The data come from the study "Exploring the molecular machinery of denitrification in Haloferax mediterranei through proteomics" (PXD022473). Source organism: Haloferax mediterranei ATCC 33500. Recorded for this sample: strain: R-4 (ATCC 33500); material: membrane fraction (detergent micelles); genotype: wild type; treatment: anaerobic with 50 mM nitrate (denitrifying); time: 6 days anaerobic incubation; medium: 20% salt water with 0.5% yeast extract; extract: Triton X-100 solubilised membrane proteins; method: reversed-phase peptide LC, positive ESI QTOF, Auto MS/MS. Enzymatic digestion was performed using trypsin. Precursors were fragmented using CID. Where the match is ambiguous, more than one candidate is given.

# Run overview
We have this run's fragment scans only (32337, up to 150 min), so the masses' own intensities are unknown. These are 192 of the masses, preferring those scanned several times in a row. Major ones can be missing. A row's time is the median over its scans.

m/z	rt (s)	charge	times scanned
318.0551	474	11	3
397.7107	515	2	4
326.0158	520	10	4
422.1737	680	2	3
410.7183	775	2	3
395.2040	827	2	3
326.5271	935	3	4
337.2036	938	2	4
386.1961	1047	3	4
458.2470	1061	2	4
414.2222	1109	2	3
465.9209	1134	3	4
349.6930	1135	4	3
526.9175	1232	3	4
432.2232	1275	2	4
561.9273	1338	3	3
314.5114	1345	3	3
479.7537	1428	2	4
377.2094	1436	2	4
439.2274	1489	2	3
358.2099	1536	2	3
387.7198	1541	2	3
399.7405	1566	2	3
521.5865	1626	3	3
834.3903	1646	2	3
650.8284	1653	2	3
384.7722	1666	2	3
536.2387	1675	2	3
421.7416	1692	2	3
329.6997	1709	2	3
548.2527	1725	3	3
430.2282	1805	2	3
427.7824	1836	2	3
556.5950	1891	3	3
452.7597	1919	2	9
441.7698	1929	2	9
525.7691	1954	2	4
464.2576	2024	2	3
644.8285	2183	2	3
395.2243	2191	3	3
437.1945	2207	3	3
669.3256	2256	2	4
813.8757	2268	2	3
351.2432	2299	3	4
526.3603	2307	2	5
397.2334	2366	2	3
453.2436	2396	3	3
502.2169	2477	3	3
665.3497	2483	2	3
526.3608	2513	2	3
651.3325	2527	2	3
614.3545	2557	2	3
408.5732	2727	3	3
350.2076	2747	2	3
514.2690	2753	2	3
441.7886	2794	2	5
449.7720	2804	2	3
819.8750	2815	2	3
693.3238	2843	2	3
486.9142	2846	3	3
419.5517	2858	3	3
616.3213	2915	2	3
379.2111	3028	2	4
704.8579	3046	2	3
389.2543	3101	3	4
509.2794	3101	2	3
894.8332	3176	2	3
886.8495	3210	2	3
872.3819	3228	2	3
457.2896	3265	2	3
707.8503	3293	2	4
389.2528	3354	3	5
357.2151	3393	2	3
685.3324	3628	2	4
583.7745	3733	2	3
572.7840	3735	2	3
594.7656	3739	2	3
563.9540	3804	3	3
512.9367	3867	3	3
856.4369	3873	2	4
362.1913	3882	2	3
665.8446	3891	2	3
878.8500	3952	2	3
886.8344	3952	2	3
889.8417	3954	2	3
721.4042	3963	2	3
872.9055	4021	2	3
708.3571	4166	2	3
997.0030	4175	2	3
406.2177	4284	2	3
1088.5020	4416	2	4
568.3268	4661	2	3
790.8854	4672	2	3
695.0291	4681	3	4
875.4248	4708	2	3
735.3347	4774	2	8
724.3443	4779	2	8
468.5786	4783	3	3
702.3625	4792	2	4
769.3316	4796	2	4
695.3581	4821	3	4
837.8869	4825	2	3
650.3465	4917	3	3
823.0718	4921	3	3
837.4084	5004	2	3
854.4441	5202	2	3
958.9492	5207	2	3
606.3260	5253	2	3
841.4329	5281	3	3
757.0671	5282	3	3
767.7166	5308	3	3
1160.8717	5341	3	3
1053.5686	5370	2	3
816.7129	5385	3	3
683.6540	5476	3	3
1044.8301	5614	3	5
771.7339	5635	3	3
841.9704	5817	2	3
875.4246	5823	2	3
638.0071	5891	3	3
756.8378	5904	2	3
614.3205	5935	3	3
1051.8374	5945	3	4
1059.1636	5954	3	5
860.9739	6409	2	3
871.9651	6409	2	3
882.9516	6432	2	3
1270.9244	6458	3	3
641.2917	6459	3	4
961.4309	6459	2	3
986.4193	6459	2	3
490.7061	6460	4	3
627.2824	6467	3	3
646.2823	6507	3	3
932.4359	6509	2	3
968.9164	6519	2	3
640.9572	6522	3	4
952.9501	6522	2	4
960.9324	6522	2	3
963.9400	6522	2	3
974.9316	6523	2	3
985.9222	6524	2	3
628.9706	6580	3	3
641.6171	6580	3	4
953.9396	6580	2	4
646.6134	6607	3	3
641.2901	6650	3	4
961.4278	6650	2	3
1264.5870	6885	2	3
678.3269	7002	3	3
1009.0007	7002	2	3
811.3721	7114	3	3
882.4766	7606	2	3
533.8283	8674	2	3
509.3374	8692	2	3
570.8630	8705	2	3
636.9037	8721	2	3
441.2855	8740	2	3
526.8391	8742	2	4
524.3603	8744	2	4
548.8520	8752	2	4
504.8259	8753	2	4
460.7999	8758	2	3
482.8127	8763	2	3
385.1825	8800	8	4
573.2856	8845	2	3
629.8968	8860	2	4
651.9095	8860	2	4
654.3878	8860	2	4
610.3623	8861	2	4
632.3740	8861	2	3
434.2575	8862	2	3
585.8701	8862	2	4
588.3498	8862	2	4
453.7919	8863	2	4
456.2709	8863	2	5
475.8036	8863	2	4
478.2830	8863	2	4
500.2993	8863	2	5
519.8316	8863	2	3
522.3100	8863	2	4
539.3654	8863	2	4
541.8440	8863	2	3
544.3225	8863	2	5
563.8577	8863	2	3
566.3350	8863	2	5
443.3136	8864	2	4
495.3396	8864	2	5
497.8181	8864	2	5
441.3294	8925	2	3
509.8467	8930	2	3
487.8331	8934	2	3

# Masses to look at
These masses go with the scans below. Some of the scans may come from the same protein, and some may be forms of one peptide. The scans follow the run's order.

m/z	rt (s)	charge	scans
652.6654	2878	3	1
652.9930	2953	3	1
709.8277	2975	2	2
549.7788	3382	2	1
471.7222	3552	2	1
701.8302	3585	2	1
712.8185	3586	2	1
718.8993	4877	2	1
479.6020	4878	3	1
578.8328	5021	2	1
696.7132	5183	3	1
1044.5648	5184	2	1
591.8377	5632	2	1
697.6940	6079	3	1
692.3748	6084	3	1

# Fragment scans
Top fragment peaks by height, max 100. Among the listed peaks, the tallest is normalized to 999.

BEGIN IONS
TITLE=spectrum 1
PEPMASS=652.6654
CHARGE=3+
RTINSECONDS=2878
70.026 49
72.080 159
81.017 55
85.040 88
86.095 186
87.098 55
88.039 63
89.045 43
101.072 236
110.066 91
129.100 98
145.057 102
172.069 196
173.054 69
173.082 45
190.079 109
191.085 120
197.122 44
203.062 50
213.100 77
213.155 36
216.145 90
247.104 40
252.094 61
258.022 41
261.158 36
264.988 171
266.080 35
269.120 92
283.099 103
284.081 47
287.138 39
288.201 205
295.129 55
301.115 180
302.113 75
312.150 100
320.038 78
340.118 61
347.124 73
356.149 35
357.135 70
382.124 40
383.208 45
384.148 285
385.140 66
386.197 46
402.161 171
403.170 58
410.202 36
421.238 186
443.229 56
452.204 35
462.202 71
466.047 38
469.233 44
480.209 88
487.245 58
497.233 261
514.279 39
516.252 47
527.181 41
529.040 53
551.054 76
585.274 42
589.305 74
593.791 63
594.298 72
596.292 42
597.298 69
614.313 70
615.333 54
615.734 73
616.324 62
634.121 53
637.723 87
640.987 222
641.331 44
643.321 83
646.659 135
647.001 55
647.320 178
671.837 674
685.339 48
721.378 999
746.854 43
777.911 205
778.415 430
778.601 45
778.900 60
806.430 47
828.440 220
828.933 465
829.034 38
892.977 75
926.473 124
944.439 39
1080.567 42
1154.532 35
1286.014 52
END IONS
Best hit: DGQTIVGVETDRPNGELR - 0.99
Annotation:
- imm V, 72.08
- imm L/I, 86.10
- a(1), 88.04
- imm Q, 101.07
- b(2), 173.05
- b(3)-H2O, 283.10
- y(2), 288.20
- b(3), 301.12
- b(4)-H2O, 384.15
- b(4)-NH3, 385.14
- b(4), 402.16
- y(7) 2+, 421.24
- b(5)-H2O, 497.23
- y(10)-NH3 2+, 585.27
- y(10) 2+, 593.79
- y(10) 2+ iso1, 594.30
- b(6)-H2O, 596.29
- b(6)-NH3, 597.30
- b(6), 614.31
- y(11) 2+, 643.32
- parent-H2O 3+, 646.66
- parent-NH3 3+, 647.00
- y(12) 2+, 671.84
- y(13) 2+, 721.38
- y(14) 2+, 777.91
- y(15) 2+, 828.44

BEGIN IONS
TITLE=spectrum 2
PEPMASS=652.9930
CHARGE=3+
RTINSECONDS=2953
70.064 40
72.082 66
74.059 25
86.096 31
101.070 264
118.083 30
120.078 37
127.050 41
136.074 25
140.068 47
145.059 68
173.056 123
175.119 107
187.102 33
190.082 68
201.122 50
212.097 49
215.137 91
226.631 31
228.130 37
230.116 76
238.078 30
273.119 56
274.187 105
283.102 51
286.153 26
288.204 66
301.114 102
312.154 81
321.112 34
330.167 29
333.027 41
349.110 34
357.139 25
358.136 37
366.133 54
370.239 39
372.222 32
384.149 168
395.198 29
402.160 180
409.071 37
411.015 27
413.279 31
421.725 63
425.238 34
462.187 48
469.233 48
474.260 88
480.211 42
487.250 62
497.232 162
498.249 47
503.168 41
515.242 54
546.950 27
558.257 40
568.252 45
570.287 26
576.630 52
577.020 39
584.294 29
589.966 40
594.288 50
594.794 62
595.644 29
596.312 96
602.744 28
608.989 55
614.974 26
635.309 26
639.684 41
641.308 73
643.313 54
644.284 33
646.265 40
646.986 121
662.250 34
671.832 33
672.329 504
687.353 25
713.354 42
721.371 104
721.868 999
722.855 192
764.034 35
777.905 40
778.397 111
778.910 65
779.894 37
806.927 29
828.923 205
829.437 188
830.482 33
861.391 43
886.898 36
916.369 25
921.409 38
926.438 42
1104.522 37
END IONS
Against scan 1, this peptide measures about 0.98 Da heavier. Recurring here: scan 1's b(2), b(3), b(4) and y(2). Shifted by that mass, divided by the ion's charge: that scan's y(7) 2+ to 421.73, y(10) 2+ to 594.29, y(12) 2+ to 672.33, y(13) 2+ to 721.87, y(14) 2+ to 778.40.
Best hit: DGQTIVGVETDRPN[Deamidated]GELR - 0.95
Annotation:
- imm P, 70.06
- imm V, 72.08
- imm T, 74.06
- imm L/I, 86.10
- imm Q, 101.07
- a(2), 145.06
- b(2), 173.06
- y(1), 175.12
- int TI, 215.14
- a(3), 273.12
- b(3)-H2O, 283.10
- y(2), 288.20
- b(3), 301.11
- int VET-H2O, 312.15
- int VET, 330.17
- b(4)-H2O, 384.15
- b(4), 402.16
- y(7) 2+, 421.73
- y(4), 474.26
- a(5), 487.25
- b(5)-H2O, 497.23
- b(5), 515.24
- y(10) 2+, 594.29
- y(10) 2+ iso1, 594.79
- y(16) 3+, 595.64
- b(6)-H2O, 596.31
- y(11)-NH3 2+, 635.31
- parent-H2O 3+, 646.99
- y(12) 2+, 672.33
- y(13)-NH3 2+, 713.35
- y(13) 2+, 721.87
- y(14) 2+, 778.40
- y(15) 2+, 828.92

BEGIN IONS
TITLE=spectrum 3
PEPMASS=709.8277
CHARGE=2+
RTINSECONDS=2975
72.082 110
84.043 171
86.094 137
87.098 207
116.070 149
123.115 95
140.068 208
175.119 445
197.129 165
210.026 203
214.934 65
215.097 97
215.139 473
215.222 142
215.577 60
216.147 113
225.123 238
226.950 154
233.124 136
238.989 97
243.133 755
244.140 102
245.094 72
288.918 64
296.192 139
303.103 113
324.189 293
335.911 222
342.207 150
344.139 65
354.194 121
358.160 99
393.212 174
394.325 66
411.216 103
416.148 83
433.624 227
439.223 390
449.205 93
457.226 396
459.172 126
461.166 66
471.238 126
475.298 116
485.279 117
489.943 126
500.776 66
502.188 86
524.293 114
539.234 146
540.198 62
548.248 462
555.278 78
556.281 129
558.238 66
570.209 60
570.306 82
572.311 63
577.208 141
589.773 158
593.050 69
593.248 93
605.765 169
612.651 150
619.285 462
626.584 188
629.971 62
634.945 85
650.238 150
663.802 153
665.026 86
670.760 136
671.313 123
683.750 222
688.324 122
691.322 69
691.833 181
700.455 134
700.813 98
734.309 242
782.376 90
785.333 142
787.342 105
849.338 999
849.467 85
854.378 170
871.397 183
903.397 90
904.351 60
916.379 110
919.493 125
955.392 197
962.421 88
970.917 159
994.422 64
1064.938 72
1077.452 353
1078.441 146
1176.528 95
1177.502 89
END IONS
Best hit: ELVDIDDAPM[Oxidation]ER - 0.99
Annotation:
- imm V, 72.08
- imm E-H2O, 84.04
- imm L/I, 86.09
- y(1), 175.12
- a(2), 215.14
- b(2)-H2O, 225.12
- b(2), 243.13
- int PM[Oxidation], 245.09
- b(3)-H2O, 324.19
- b(3), 342.21
- b(4)-H2O, 439.22
- b(4), 457.23
- int DIDD, 459.17
- y(9) 2+, 539.23
- y(4), 548.25
- b(5), 570.31
- y(5), 619.29
- parent-H2O 2+, 700.81
- y(6), 734.31
- y(7), 849.34
- b(8), 871.40
- y(8), 962.42
- y(9), 1077.45
- y(10), 1176.53

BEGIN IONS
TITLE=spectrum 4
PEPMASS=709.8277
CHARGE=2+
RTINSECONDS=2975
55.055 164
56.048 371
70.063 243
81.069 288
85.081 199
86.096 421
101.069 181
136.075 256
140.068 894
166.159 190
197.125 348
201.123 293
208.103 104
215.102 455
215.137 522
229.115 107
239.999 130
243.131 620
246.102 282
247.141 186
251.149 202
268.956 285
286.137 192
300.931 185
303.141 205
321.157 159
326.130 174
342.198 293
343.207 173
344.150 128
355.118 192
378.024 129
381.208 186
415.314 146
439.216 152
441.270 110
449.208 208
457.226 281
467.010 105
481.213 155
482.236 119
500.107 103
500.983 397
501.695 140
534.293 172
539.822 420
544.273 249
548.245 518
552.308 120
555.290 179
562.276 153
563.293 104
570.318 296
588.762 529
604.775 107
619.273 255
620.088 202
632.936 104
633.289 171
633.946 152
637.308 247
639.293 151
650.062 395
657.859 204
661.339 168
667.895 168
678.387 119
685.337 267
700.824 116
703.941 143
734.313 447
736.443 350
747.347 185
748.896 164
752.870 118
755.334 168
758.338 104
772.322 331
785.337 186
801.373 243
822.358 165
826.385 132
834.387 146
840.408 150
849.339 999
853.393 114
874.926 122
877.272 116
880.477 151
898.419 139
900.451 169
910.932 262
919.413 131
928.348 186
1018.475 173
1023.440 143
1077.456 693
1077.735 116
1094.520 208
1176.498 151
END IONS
The same precursor as scan 3 and at about the same time. Recurring here: that scan's b(2), b(3), b(4), b(5), y(4), y(6), y(7) and y(9).
Best hit: ELVDIDDAPM[Oxidation]ER - 0.99
Annotation:
- imm P, 70.06
- imm L/I, 86.10
- a(2), 215.14
- b(2), 243.13
- b(3), 342.20
- b(4)-H2O, 439.22
- int LVDI, 441.27
- b(4), 457.23
- y(4), 548.25
- b(5)-H2O, 552.31
- y(5)-CH4SO, 555.29
- b(5), 570.32
- y(10) 2+, 588.76
- b(6), 685.34
- parent-H2O 2+, 700.82
- y(6), 734.31
- y(7)-CH4SO, 785.34
- y(7), 849.34
- b(8)-H2O, 853.39
- y(8)-CH4SO, 898.42
- y(9), 1077.46
- y(10), 1176.50

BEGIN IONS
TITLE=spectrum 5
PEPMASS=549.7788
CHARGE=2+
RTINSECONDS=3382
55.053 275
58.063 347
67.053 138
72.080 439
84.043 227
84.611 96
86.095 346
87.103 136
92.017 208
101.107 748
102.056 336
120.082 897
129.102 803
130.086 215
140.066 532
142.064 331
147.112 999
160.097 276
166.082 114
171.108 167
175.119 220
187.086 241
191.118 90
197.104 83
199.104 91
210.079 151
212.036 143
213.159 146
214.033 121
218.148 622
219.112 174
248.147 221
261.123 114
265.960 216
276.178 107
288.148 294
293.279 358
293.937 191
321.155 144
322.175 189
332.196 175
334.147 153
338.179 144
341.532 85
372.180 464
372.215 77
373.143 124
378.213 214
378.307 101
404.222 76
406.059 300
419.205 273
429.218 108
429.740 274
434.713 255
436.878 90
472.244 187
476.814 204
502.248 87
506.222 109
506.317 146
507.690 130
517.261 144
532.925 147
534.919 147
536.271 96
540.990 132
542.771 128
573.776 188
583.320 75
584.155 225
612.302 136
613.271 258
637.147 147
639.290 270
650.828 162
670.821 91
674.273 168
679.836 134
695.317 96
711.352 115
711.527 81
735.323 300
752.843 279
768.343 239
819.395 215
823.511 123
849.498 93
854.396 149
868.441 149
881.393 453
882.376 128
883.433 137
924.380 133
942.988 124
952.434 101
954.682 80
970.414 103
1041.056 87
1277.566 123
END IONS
Best hit: RFDEWFAK - 0.65; or another sequence or form - 0.35
Annotation:
- imm E-H2O, 84.04
- imm K, 101.11
- imm E, 102.06
- imm F, 120.08
- y(1)-H2O, 129.10
- y(1)-NH3, 130.09
- y(1), 147.11
- y(2), 218.15
- a(2), 276.18
- b(3), 419.21
- b(6), 881.39
- b(7), 952.43

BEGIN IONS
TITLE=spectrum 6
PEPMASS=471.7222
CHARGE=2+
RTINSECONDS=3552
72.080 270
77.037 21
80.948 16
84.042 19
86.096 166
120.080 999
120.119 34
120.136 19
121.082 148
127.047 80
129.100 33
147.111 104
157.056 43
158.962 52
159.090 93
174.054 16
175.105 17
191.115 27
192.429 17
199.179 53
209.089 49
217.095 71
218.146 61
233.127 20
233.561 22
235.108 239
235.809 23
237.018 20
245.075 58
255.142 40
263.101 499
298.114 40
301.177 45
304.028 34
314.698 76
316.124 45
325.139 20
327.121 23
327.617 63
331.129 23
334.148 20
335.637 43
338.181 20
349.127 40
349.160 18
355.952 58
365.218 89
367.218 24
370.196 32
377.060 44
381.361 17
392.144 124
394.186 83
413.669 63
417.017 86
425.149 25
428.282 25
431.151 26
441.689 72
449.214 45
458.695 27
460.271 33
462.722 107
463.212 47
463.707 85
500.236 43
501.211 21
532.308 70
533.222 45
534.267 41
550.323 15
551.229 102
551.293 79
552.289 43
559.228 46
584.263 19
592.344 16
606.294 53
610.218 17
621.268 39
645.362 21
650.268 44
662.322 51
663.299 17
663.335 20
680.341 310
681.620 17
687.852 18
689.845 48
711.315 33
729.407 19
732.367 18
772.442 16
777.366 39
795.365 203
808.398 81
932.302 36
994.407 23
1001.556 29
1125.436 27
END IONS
Best hit: FDEWFAK - 0.99
Annotation:
- imm F, 120.08
- imm F iso1, 121.08
- y(1)-H2O, 129.10
- y(1), 147.11
- imm W, 159.09
- y(2), 218.15
- a(2), 235.11
- int DE, 245.08
- b(2), 263.10
- y(3), 365.22
- b(3), 392.14
- parent-H2O 2+, 462.72
- parent-NH3 2+, 463.21
- y(4)-NH3, 534.27
- y(4), 551.29
- y(5)-H2O, 662.32
- y(5), 680.34
- y(6)-H2O, 777.37
- y(6), 795.37

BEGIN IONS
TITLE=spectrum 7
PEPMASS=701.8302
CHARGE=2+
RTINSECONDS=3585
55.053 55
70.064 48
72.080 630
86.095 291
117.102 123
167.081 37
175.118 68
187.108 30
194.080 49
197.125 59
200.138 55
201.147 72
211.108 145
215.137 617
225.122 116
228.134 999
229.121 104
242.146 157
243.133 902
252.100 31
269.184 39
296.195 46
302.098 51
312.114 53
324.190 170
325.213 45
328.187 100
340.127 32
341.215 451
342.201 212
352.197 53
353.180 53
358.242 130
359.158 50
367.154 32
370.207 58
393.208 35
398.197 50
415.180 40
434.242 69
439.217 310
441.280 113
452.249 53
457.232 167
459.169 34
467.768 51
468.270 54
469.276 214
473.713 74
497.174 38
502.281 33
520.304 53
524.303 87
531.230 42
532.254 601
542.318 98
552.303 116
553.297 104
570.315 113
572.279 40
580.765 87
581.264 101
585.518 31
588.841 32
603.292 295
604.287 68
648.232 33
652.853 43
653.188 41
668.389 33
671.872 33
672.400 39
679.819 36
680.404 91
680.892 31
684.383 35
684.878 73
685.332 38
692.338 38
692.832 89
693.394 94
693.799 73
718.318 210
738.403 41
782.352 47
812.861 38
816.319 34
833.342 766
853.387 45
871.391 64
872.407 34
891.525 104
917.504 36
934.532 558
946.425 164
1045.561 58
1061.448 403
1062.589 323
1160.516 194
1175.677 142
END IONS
Against scan 3, this peptide measures about 16.00 Da lighter. The peaks in common include scan 3's b(2), b(3), b(4), b(5), b(8) and y(1). Shifted by that mass: scan 3's y(4) to 532.25, y(5) to 603.29, y(6) to 718.32, y(7) to 833.34, y(8) to 946.43.
Best hit: ELVDIDDAPMER - 0.99
Annotation:
- imm P, 70.06
- imm V, 72.08
- imm L/I, 86.10
- y(1), 175.12
- a(2), 215.14
- b(2)-H2O, 225.12
- b(2), 243.13
- int DDA, 302.10
- b(3)-H2O, 324.19
- int LVD, 328.19
- b(3), 342.20
- int IDDA, 415.18
- b(4)-H2O, 439.22
- b(4), 457.23
- int DIDD, 459.17
- y(8) 2+, 473.71
- y(9) 2+, 531.23
- y(4), 532.25
- a(5), 542.32
- b(5)-H2O, 552.30
- b(5), 570.32
- y(10) 2+, 580.77
- y(10) 2+ iso1, 581.26
- y(5), 603.29
- b(6), 685.33
- parent-H2O 2+, 692.83
- y(6), 718.32
- b(7)-H2O, 782.35
- y(7)-NH3, 816.32
- y(7), 833.34
- b(8)-H2O, 853.39
- b(8), 871.39
- y(8), 946.43
- y(9), 1061.45
- y(10), 1160.52

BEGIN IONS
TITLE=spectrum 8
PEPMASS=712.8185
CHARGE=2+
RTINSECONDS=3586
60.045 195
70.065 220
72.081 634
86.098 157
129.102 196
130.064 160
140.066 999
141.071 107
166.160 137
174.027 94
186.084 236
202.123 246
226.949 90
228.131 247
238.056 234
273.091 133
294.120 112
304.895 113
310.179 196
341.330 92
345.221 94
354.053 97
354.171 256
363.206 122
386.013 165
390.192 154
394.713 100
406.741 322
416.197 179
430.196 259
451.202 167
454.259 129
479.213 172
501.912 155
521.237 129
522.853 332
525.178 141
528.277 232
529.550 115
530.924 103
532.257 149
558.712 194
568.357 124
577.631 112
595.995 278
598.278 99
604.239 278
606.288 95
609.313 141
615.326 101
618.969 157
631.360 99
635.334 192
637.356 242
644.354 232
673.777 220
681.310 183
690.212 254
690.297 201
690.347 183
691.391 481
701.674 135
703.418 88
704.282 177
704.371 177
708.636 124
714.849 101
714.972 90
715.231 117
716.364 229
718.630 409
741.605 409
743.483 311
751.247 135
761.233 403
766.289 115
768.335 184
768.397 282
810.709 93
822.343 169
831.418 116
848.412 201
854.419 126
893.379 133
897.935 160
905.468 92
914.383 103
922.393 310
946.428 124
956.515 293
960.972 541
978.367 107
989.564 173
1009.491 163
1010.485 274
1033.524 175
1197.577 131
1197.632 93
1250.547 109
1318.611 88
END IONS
Best hit: not identified

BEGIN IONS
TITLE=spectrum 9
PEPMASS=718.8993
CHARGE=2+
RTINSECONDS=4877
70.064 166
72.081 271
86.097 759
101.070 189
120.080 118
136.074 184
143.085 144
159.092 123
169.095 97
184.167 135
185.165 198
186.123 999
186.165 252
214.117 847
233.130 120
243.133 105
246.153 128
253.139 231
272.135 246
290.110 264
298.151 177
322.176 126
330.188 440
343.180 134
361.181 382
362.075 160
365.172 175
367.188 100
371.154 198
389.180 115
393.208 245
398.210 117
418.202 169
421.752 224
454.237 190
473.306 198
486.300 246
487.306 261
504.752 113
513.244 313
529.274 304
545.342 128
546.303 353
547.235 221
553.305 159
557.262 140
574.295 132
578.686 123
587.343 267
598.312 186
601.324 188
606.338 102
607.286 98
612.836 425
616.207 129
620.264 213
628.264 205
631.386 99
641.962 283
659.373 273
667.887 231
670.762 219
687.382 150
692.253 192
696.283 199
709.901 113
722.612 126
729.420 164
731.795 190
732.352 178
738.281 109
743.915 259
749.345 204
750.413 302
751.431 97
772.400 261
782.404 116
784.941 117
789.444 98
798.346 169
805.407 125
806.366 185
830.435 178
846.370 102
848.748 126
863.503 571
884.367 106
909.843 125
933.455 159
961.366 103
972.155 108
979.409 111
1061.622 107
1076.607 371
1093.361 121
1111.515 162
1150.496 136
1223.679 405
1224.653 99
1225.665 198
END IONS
Best hit: NVFGGVLYTPTIR - 0.99
Annotation:
- imm P, 70.06
- imm V, 72.08
- imm L/I, 86.10
- imm F, 120.08
- imm Y, 136.07
- a(2), 186.12
- b(2), 214.12
- b(3)-H2O, 343.18
- b(3), 361.18
- b(4), 418.20
- y(4), 486.30
- a(6), 546.30
- b(6)-NH3, 557.26
- b(6), 574.30
- y(5), 587.34
- b(7), 687.38
- parent-H2O 2+, 709.90
- y(6), 750.41
- y(7), 863.50
- y(10), 1076.61
- y(11), 1223.68

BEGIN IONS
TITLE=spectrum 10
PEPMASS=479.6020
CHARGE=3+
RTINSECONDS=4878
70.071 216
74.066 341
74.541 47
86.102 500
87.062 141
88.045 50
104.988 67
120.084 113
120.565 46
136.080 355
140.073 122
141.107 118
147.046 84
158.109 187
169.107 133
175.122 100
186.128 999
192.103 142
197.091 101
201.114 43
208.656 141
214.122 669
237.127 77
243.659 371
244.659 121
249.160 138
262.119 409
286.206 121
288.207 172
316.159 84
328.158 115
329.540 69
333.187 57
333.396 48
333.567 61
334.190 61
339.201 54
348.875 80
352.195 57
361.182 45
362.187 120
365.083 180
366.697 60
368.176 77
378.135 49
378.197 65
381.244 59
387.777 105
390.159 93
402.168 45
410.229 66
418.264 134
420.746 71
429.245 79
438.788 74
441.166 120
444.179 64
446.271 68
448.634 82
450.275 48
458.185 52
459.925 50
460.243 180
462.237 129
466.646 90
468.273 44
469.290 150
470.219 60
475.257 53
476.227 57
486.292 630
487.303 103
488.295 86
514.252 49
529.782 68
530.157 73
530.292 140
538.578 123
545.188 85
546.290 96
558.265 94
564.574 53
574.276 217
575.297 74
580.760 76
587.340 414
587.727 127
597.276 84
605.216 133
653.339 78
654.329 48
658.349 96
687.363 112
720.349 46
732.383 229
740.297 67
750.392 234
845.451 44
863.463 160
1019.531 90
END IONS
Best hit: NVFGGVLYTPTIR - 0.95
Annotation:
- imm F, 120.08
- imm Y, 136.08
- y(1), 175.12
- a(2), 186.13
- b(2)-NH3, 197.09
- b(2), 214.12
- y(4) 2+, 243.66
- y(2), 288.21
- a(3), 333.19
- b(3), 361.18
- y(4)-NH3, 469.29
- y(10)-NH3 2+, 530.29

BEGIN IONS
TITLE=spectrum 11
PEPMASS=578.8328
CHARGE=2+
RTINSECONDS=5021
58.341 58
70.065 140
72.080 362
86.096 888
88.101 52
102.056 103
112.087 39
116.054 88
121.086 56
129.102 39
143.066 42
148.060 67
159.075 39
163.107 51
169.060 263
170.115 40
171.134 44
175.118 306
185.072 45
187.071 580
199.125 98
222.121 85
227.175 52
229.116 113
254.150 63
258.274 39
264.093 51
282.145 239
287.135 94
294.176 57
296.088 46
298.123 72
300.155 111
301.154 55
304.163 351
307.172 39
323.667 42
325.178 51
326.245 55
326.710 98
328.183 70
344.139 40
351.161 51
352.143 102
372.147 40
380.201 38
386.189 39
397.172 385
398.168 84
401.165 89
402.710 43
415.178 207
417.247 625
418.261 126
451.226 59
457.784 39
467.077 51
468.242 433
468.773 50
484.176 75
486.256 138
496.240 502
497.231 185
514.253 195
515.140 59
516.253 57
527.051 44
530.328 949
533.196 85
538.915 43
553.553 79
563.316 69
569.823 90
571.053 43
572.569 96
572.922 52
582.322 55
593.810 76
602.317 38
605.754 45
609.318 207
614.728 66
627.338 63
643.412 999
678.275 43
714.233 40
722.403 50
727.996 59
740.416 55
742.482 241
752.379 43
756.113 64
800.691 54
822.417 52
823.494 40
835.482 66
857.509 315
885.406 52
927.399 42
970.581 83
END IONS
Best hit: EGLDVLLLER - 0.99
Annotation:
- imm V, 72.08
- imm L/I, 86.10
- a(1), 102.06
- imm R-NH3, 112.09
- a(2), 159.08
- b(2)-H2O, 169.06
- y(1), 175.12
- b(2), 187.07
- int LL, 227.18
- b(3)-H2O, 282.15
- y(2)-NH3, 287.14
- b(3), 300.16
- y(2), 304.16
- int VLL, 326.25
- b(4)-H2O, 397.17
- b(4), 415.18
- y(3), 417.25
- a(5), 486.26
- b(5)-H2O, 496.24
- b(5), 514.25
- y(4), 530.33
- parent-H2O 2+, 569.82
- b(6)-H2O, 609.32
- b(6), 627.34
- y(5), 643.41
- b(7)-H2O, 722.40
- b(7), 740.42
- y(6), 742.48
- b(8)-H2O, 835.48
- y(7), 857.51
- y(8), 970.58

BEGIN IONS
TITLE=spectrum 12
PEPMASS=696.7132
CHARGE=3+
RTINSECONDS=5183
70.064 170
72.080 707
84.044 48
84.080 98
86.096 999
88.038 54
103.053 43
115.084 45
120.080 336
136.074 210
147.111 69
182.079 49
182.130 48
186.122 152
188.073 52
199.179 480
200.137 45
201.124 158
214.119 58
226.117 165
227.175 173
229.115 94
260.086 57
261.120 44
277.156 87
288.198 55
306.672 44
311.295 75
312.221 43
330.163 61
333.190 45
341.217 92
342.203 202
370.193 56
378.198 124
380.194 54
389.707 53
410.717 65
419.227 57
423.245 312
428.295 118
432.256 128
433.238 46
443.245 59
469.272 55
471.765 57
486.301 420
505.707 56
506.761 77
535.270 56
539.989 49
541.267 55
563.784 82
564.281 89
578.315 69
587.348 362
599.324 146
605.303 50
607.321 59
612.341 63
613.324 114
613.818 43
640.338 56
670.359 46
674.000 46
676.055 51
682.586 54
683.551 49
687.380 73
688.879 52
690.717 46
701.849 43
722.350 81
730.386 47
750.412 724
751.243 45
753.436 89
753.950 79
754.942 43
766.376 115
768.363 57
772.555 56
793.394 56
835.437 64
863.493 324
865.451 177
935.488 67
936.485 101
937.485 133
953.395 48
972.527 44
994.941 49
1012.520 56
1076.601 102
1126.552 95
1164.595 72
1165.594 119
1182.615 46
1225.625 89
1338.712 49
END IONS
Against scan 10, the neutral mass is about 651.33 Da heavier. Shared peaks include scan 10's y(2). Shifted by that mass: scan 10's b(2) to 865.45 (b(9) here), b(3) to 1012.52 (b(10) here).
Best hit: GPAPGTK[Carbamyl]NVFGGVLYTPTIR - 0.70; or another sequence or form - 0.30
Annotation:
- imm P, 70.06
- imm V, 72.08
- imm L/I, 86.10
- imm F, 120.08
- imm Y, 136.07
- y(3)-H2O 2+, 186.12
- int NV, 214.12
- b(3), 226.12
- y(2), 288.20
- int LYT, 378.20
- b(5), 380.19
- y(7)-H2O 2+, 423.25
- y(7) 2+, 432.26
- y(4)-NH3, 469.27
- y(4), 486.30
- b(10) 2+, 506.76
- b(11) 2+, 535.27
- int PGTK[Carbamyl]N, 541.27
- b(12) 2+, 563.78
- b(12) 2+ iso1, 564.28
- y(5), 587.35
- y(11) 2+, 612.34
- b(13) 2+, 613.32
- int PGTK[Carbamyl]NV, 640.34
- parent-H2O 3+, 690.72
- y(6), 750.41
- b(8), 766.38
- b(16)-NH3 2+, 793.39
- y(7), 863.49
- b(9), 865.45
- b(10), 1012.52
- y(10), 1076.60
- b(12), 1126.55
- b(13), 1225.63
- b(14), 1338.71

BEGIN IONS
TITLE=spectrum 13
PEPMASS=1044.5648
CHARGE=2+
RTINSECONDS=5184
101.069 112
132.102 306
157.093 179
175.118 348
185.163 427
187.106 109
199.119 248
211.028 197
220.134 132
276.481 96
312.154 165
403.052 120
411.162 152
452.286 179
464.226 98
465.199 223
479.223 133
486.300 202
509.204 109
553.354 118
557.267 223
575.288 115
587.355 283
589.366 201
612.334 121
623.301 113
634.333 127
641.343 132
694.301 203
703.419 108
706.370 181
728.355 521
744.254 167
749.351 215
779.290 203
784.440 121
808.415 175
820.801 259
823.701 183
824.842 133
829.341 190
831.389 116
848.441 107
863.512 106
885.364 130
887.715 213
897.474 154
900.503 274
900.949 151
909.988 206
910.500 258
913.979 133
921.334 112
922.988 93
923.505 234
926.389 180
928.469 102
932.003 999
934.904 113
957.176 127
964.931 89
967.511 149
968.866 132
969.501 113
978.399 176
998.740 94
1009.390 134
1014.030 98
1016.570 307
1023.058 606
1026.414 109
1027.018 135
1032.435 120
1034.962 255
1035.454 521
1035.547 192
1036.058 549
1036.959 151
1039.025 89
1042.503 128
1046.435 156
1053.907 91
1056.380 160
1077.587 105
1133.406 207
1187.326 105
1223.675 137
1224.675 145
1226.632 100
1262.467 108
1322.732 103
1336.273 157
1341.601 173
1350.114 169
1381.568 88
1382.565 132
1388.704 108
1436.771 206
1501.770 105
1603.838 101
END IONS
Best hit: GPAPGTK[Carbamyl]NVFGGVLYTPTIR - 0.30; or another sequence or form - 0.70
Annotation:
- y(1), 175.12
- y(4), 486.30
- y(5), 587.36
- y(11) 2+, 612.33
- b(7)-H2O, 634.33
- b(8)-NH3, 749.35
- b(9)-NH3, 848.44
- y(7), 863.51
- b(18) 2+, 900.95
- y(17)-H2O 2+, 922.99
- y(17)-NH3 2+, 923.51
- y(17) 2+, 932.00
- y(18) 2+, 967.51
- parent-H2O 2+, 1035.55
- parent-NH3 2+, 1036.06
- y(11), 1223.68
- y(11) iso1, 1224.68
- y(12), 1322.73
- y(13), 1436.77
- b(15), 1501.77

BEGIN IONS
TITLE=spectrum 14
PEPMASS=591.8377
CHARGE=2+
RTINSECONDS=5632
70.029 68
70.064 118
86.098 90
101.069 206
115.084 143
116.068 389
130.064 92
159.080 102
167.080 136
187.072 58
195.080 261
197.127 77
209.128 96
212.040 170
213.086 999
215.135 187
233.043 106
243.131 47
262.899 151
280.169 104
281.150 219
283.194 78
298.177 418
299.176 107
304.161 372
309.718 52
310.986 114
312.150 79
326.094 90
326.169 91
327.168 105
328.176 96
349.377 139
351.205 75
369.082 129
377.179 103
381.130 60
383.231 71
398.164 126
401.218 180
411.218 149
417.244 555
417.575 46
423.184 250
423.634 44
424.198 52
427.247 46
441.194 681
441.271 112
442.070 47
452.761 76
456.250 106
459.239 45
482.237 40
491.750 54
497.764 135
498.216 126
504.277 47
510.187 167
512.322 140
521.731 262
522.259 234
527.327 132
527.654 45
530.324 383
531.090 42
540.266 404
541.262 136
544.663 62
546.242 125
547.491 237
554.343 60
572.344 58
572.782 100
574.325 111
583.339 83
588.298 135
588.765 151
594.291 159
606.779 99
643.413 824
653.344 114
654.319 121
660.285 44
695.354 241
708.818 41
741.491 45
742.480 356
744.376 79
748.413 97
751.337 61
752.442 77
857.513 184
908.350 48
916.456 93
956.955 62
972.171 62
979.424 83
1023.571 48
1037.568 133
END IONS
Against scan 11, this peptide measures about 26.01 Da heavier. Shared peaks include that scan's y(2), y(3), y(4), y(5), y(6) and y(7). Shifted by that mass: scan 11's b(2) to 213.09, b(3) to 326.17, b(4) to 441.19, b(5) to 540.27, b(6) to 653.34.
Best hit: [Delta:H(2)C(2)]-EGLDVLLLER - 0.85; or another sequence or form - 0.15
Annotation:
- imm L/I, 86.10
- b(2)-H2O, 195.08
- b(2), 213.09
- int LE, 243.13
- a(3), 298.18
- y(2), 304.16
- b(3), 326.17
- y(3), 417.24
- b(4)-H2O, 423.18
- b(4), 441.19
- int LDVL, 441.27
- y(4)-H2O, 512.32
- b(5)-H2O, 522.26
- y(4), 530.32
- b(5), 540.27
- y(5), 643.41
- b(6), 653.34
- y(6), 742.48
- b(7)-H2O, 748.41
- y(7), 857.51

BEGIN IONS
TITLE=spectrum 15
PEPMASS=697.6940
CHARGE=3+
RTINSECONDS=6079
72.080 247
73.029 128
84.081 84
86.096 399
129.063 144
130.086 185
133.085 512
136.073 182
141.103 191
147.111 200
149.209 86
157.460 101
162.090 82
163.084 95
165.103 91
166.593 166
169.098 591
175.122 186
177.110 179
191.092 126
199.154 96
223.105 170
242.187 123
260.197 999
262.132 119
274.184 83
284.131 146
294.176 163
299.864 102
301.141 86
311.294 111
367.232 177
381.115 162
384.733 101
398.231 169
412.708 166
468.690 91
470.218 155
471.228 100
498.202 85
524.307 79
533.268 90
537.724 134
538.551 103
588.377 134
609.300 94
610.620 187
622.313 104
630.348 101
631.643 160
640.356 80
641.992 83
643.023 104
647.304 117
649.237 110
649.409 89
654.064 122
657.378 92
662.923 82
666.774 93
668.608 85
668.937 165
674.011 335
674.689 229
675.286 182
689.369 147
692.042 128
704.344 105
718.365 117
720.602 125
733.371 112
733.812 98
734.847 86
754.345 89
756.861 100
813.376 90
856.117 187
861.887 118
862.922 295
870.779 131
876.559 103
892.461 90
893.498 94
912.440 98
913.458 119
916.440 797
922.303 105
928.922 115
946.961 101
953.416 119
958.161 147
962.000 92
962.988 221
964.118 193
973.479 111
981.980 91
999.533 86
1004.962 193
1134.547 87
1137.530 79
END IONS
Best hit: APVVVLAEGANSLVSEAADLK + a calcium ion in place of two protons (+37.947 Da) (site open) - 0.40; or another sequence or form - 0.60
Annotation:
- imm V, 72.08
- imm K-NH3, 84.08
- imm L/I, 86.10
- y(1)-NH3, 130.09
- a(2), 141.10
- y(1), 147.11
- b(2), 169.10
- y(2)-H2O, 242.19
- y(2), 260.20
- b(4), 367.23
- y(20) 3+, 674.01
- y(7), 733.37
- y(15) 2+, 756.86
- y(16) 2+, 813.38
- y(17) 2+, 862.92
- y(18) 2+, 912.44
- y(19) 2+, 962.00

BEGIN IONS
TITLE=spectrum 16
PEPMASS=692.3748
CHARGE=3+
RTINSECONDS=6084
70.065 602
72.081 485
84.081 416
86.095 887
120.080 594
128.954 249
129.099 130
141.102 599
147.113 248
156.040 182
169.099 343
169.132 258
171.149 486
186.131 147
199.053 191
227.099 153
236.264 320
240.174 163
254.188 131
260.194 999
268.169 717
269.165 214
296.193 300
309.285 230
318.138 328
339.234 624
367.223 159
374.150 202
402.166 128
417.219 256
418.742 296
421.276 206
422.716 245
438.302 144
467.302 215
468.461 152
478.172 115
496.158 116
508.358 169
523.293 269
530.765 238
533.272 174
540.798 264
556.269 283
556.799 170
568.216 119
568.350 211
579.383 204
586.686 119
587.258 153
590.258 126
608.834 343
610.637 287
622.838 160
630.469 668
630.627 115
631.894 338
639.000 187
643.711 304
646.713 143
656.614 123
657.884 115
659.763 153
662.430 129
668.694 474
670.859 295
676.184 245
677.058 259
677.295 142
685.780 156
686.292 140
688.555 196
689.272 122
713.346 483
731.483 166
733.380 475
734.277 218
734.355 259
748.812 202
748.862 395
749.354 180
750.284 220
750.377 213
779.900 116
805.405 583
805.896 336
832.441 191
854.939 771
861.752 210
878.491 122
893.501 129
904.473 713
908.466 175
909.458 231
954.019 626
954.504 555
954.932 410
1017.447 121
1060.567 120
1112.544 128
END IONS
Best hit: APVVVLAEGANSLVSEAADLK with a sodium ion in place of a proton (+21.982 Da); the site is not settled - 0.90
Annotation:
- imm P, 70.07
- imm V, 72.08
- imm K-NH3, 84.08
- imm L/I, 86.10
- a(2), 141.10
- y(1), 147.11
- b(2), 169.10
- a(3), 240.17
- y(2), 260.19
- b(3), 268.17
- b(6), 579.38
- y(20) 3+, 668.69
- y(14) 2+, 713.35
- y(7), 733.38
- y(15) 2+, 748.86
- y(16) 2+, 805.41
- y(8), 832.44
- y(17) 2+, 854.94
- y(18) 2+, 904.47
- y(19) 2+, 954.02

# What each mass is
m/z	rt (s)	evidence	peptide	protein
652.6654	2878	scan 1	DGQTIVGVETDRPNGELR	fixC
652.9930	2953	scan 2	DGQTIVGVETDRPN[Deamidated]GELR	fixC
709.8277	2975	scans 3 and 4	ELVDIDDAPM[Oxidation]ER	fixC
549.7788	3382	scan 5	RFDEWFAK (uncertain)	fixC, if the peptide is right
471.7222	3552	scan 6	FDEWFAK	fixC
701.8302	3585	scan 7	ELVDIDDAPMER	fixC
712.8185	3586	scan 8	unlabelled	-
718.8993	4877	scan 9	NVFGGVLYTPTIR	fixC
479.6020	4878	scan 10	NVFGGVLYTPTIR	fixC
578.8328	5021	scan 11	EGLDVLLLER	fixC
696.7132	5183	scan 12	GPAPGTK[Carbamyl]NVFGGVLYTPTIR (uncertain)	fixC, if the peptide is right
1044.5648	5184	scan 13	GPAPGTK[Carbamyl]NVFGGVLYTPTIR (only a guess)	fixC, if the peptide is right
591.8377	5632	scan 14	[Delta:H(2)C(2)]-EGLDVLLLER	fixC
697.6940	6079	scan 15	APVVVLAEGANSLVSEAADLK with a calcium ion in place of two protons (+37.947 Da); the site is not settled (only a guess)	fixC, if the peptide is right
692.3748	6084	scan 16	APVVVLAEGANSLVSEAADLK plus a sodium ion in place of a proton (+21.982 Da), site not determined	fixC

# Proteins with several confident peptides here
- Scans 1, 2, 3, 4, 6, 7, 9, 10, 11, 14 and 16: 6 peptides of FAD-dependent oxidoreductase (fixC, I3R5W1). These scans cover residues 48-57, 65-89, 131-137 and 158-196 of its 457 residues. Scans 5, 12, 13 and 15 may belong here too.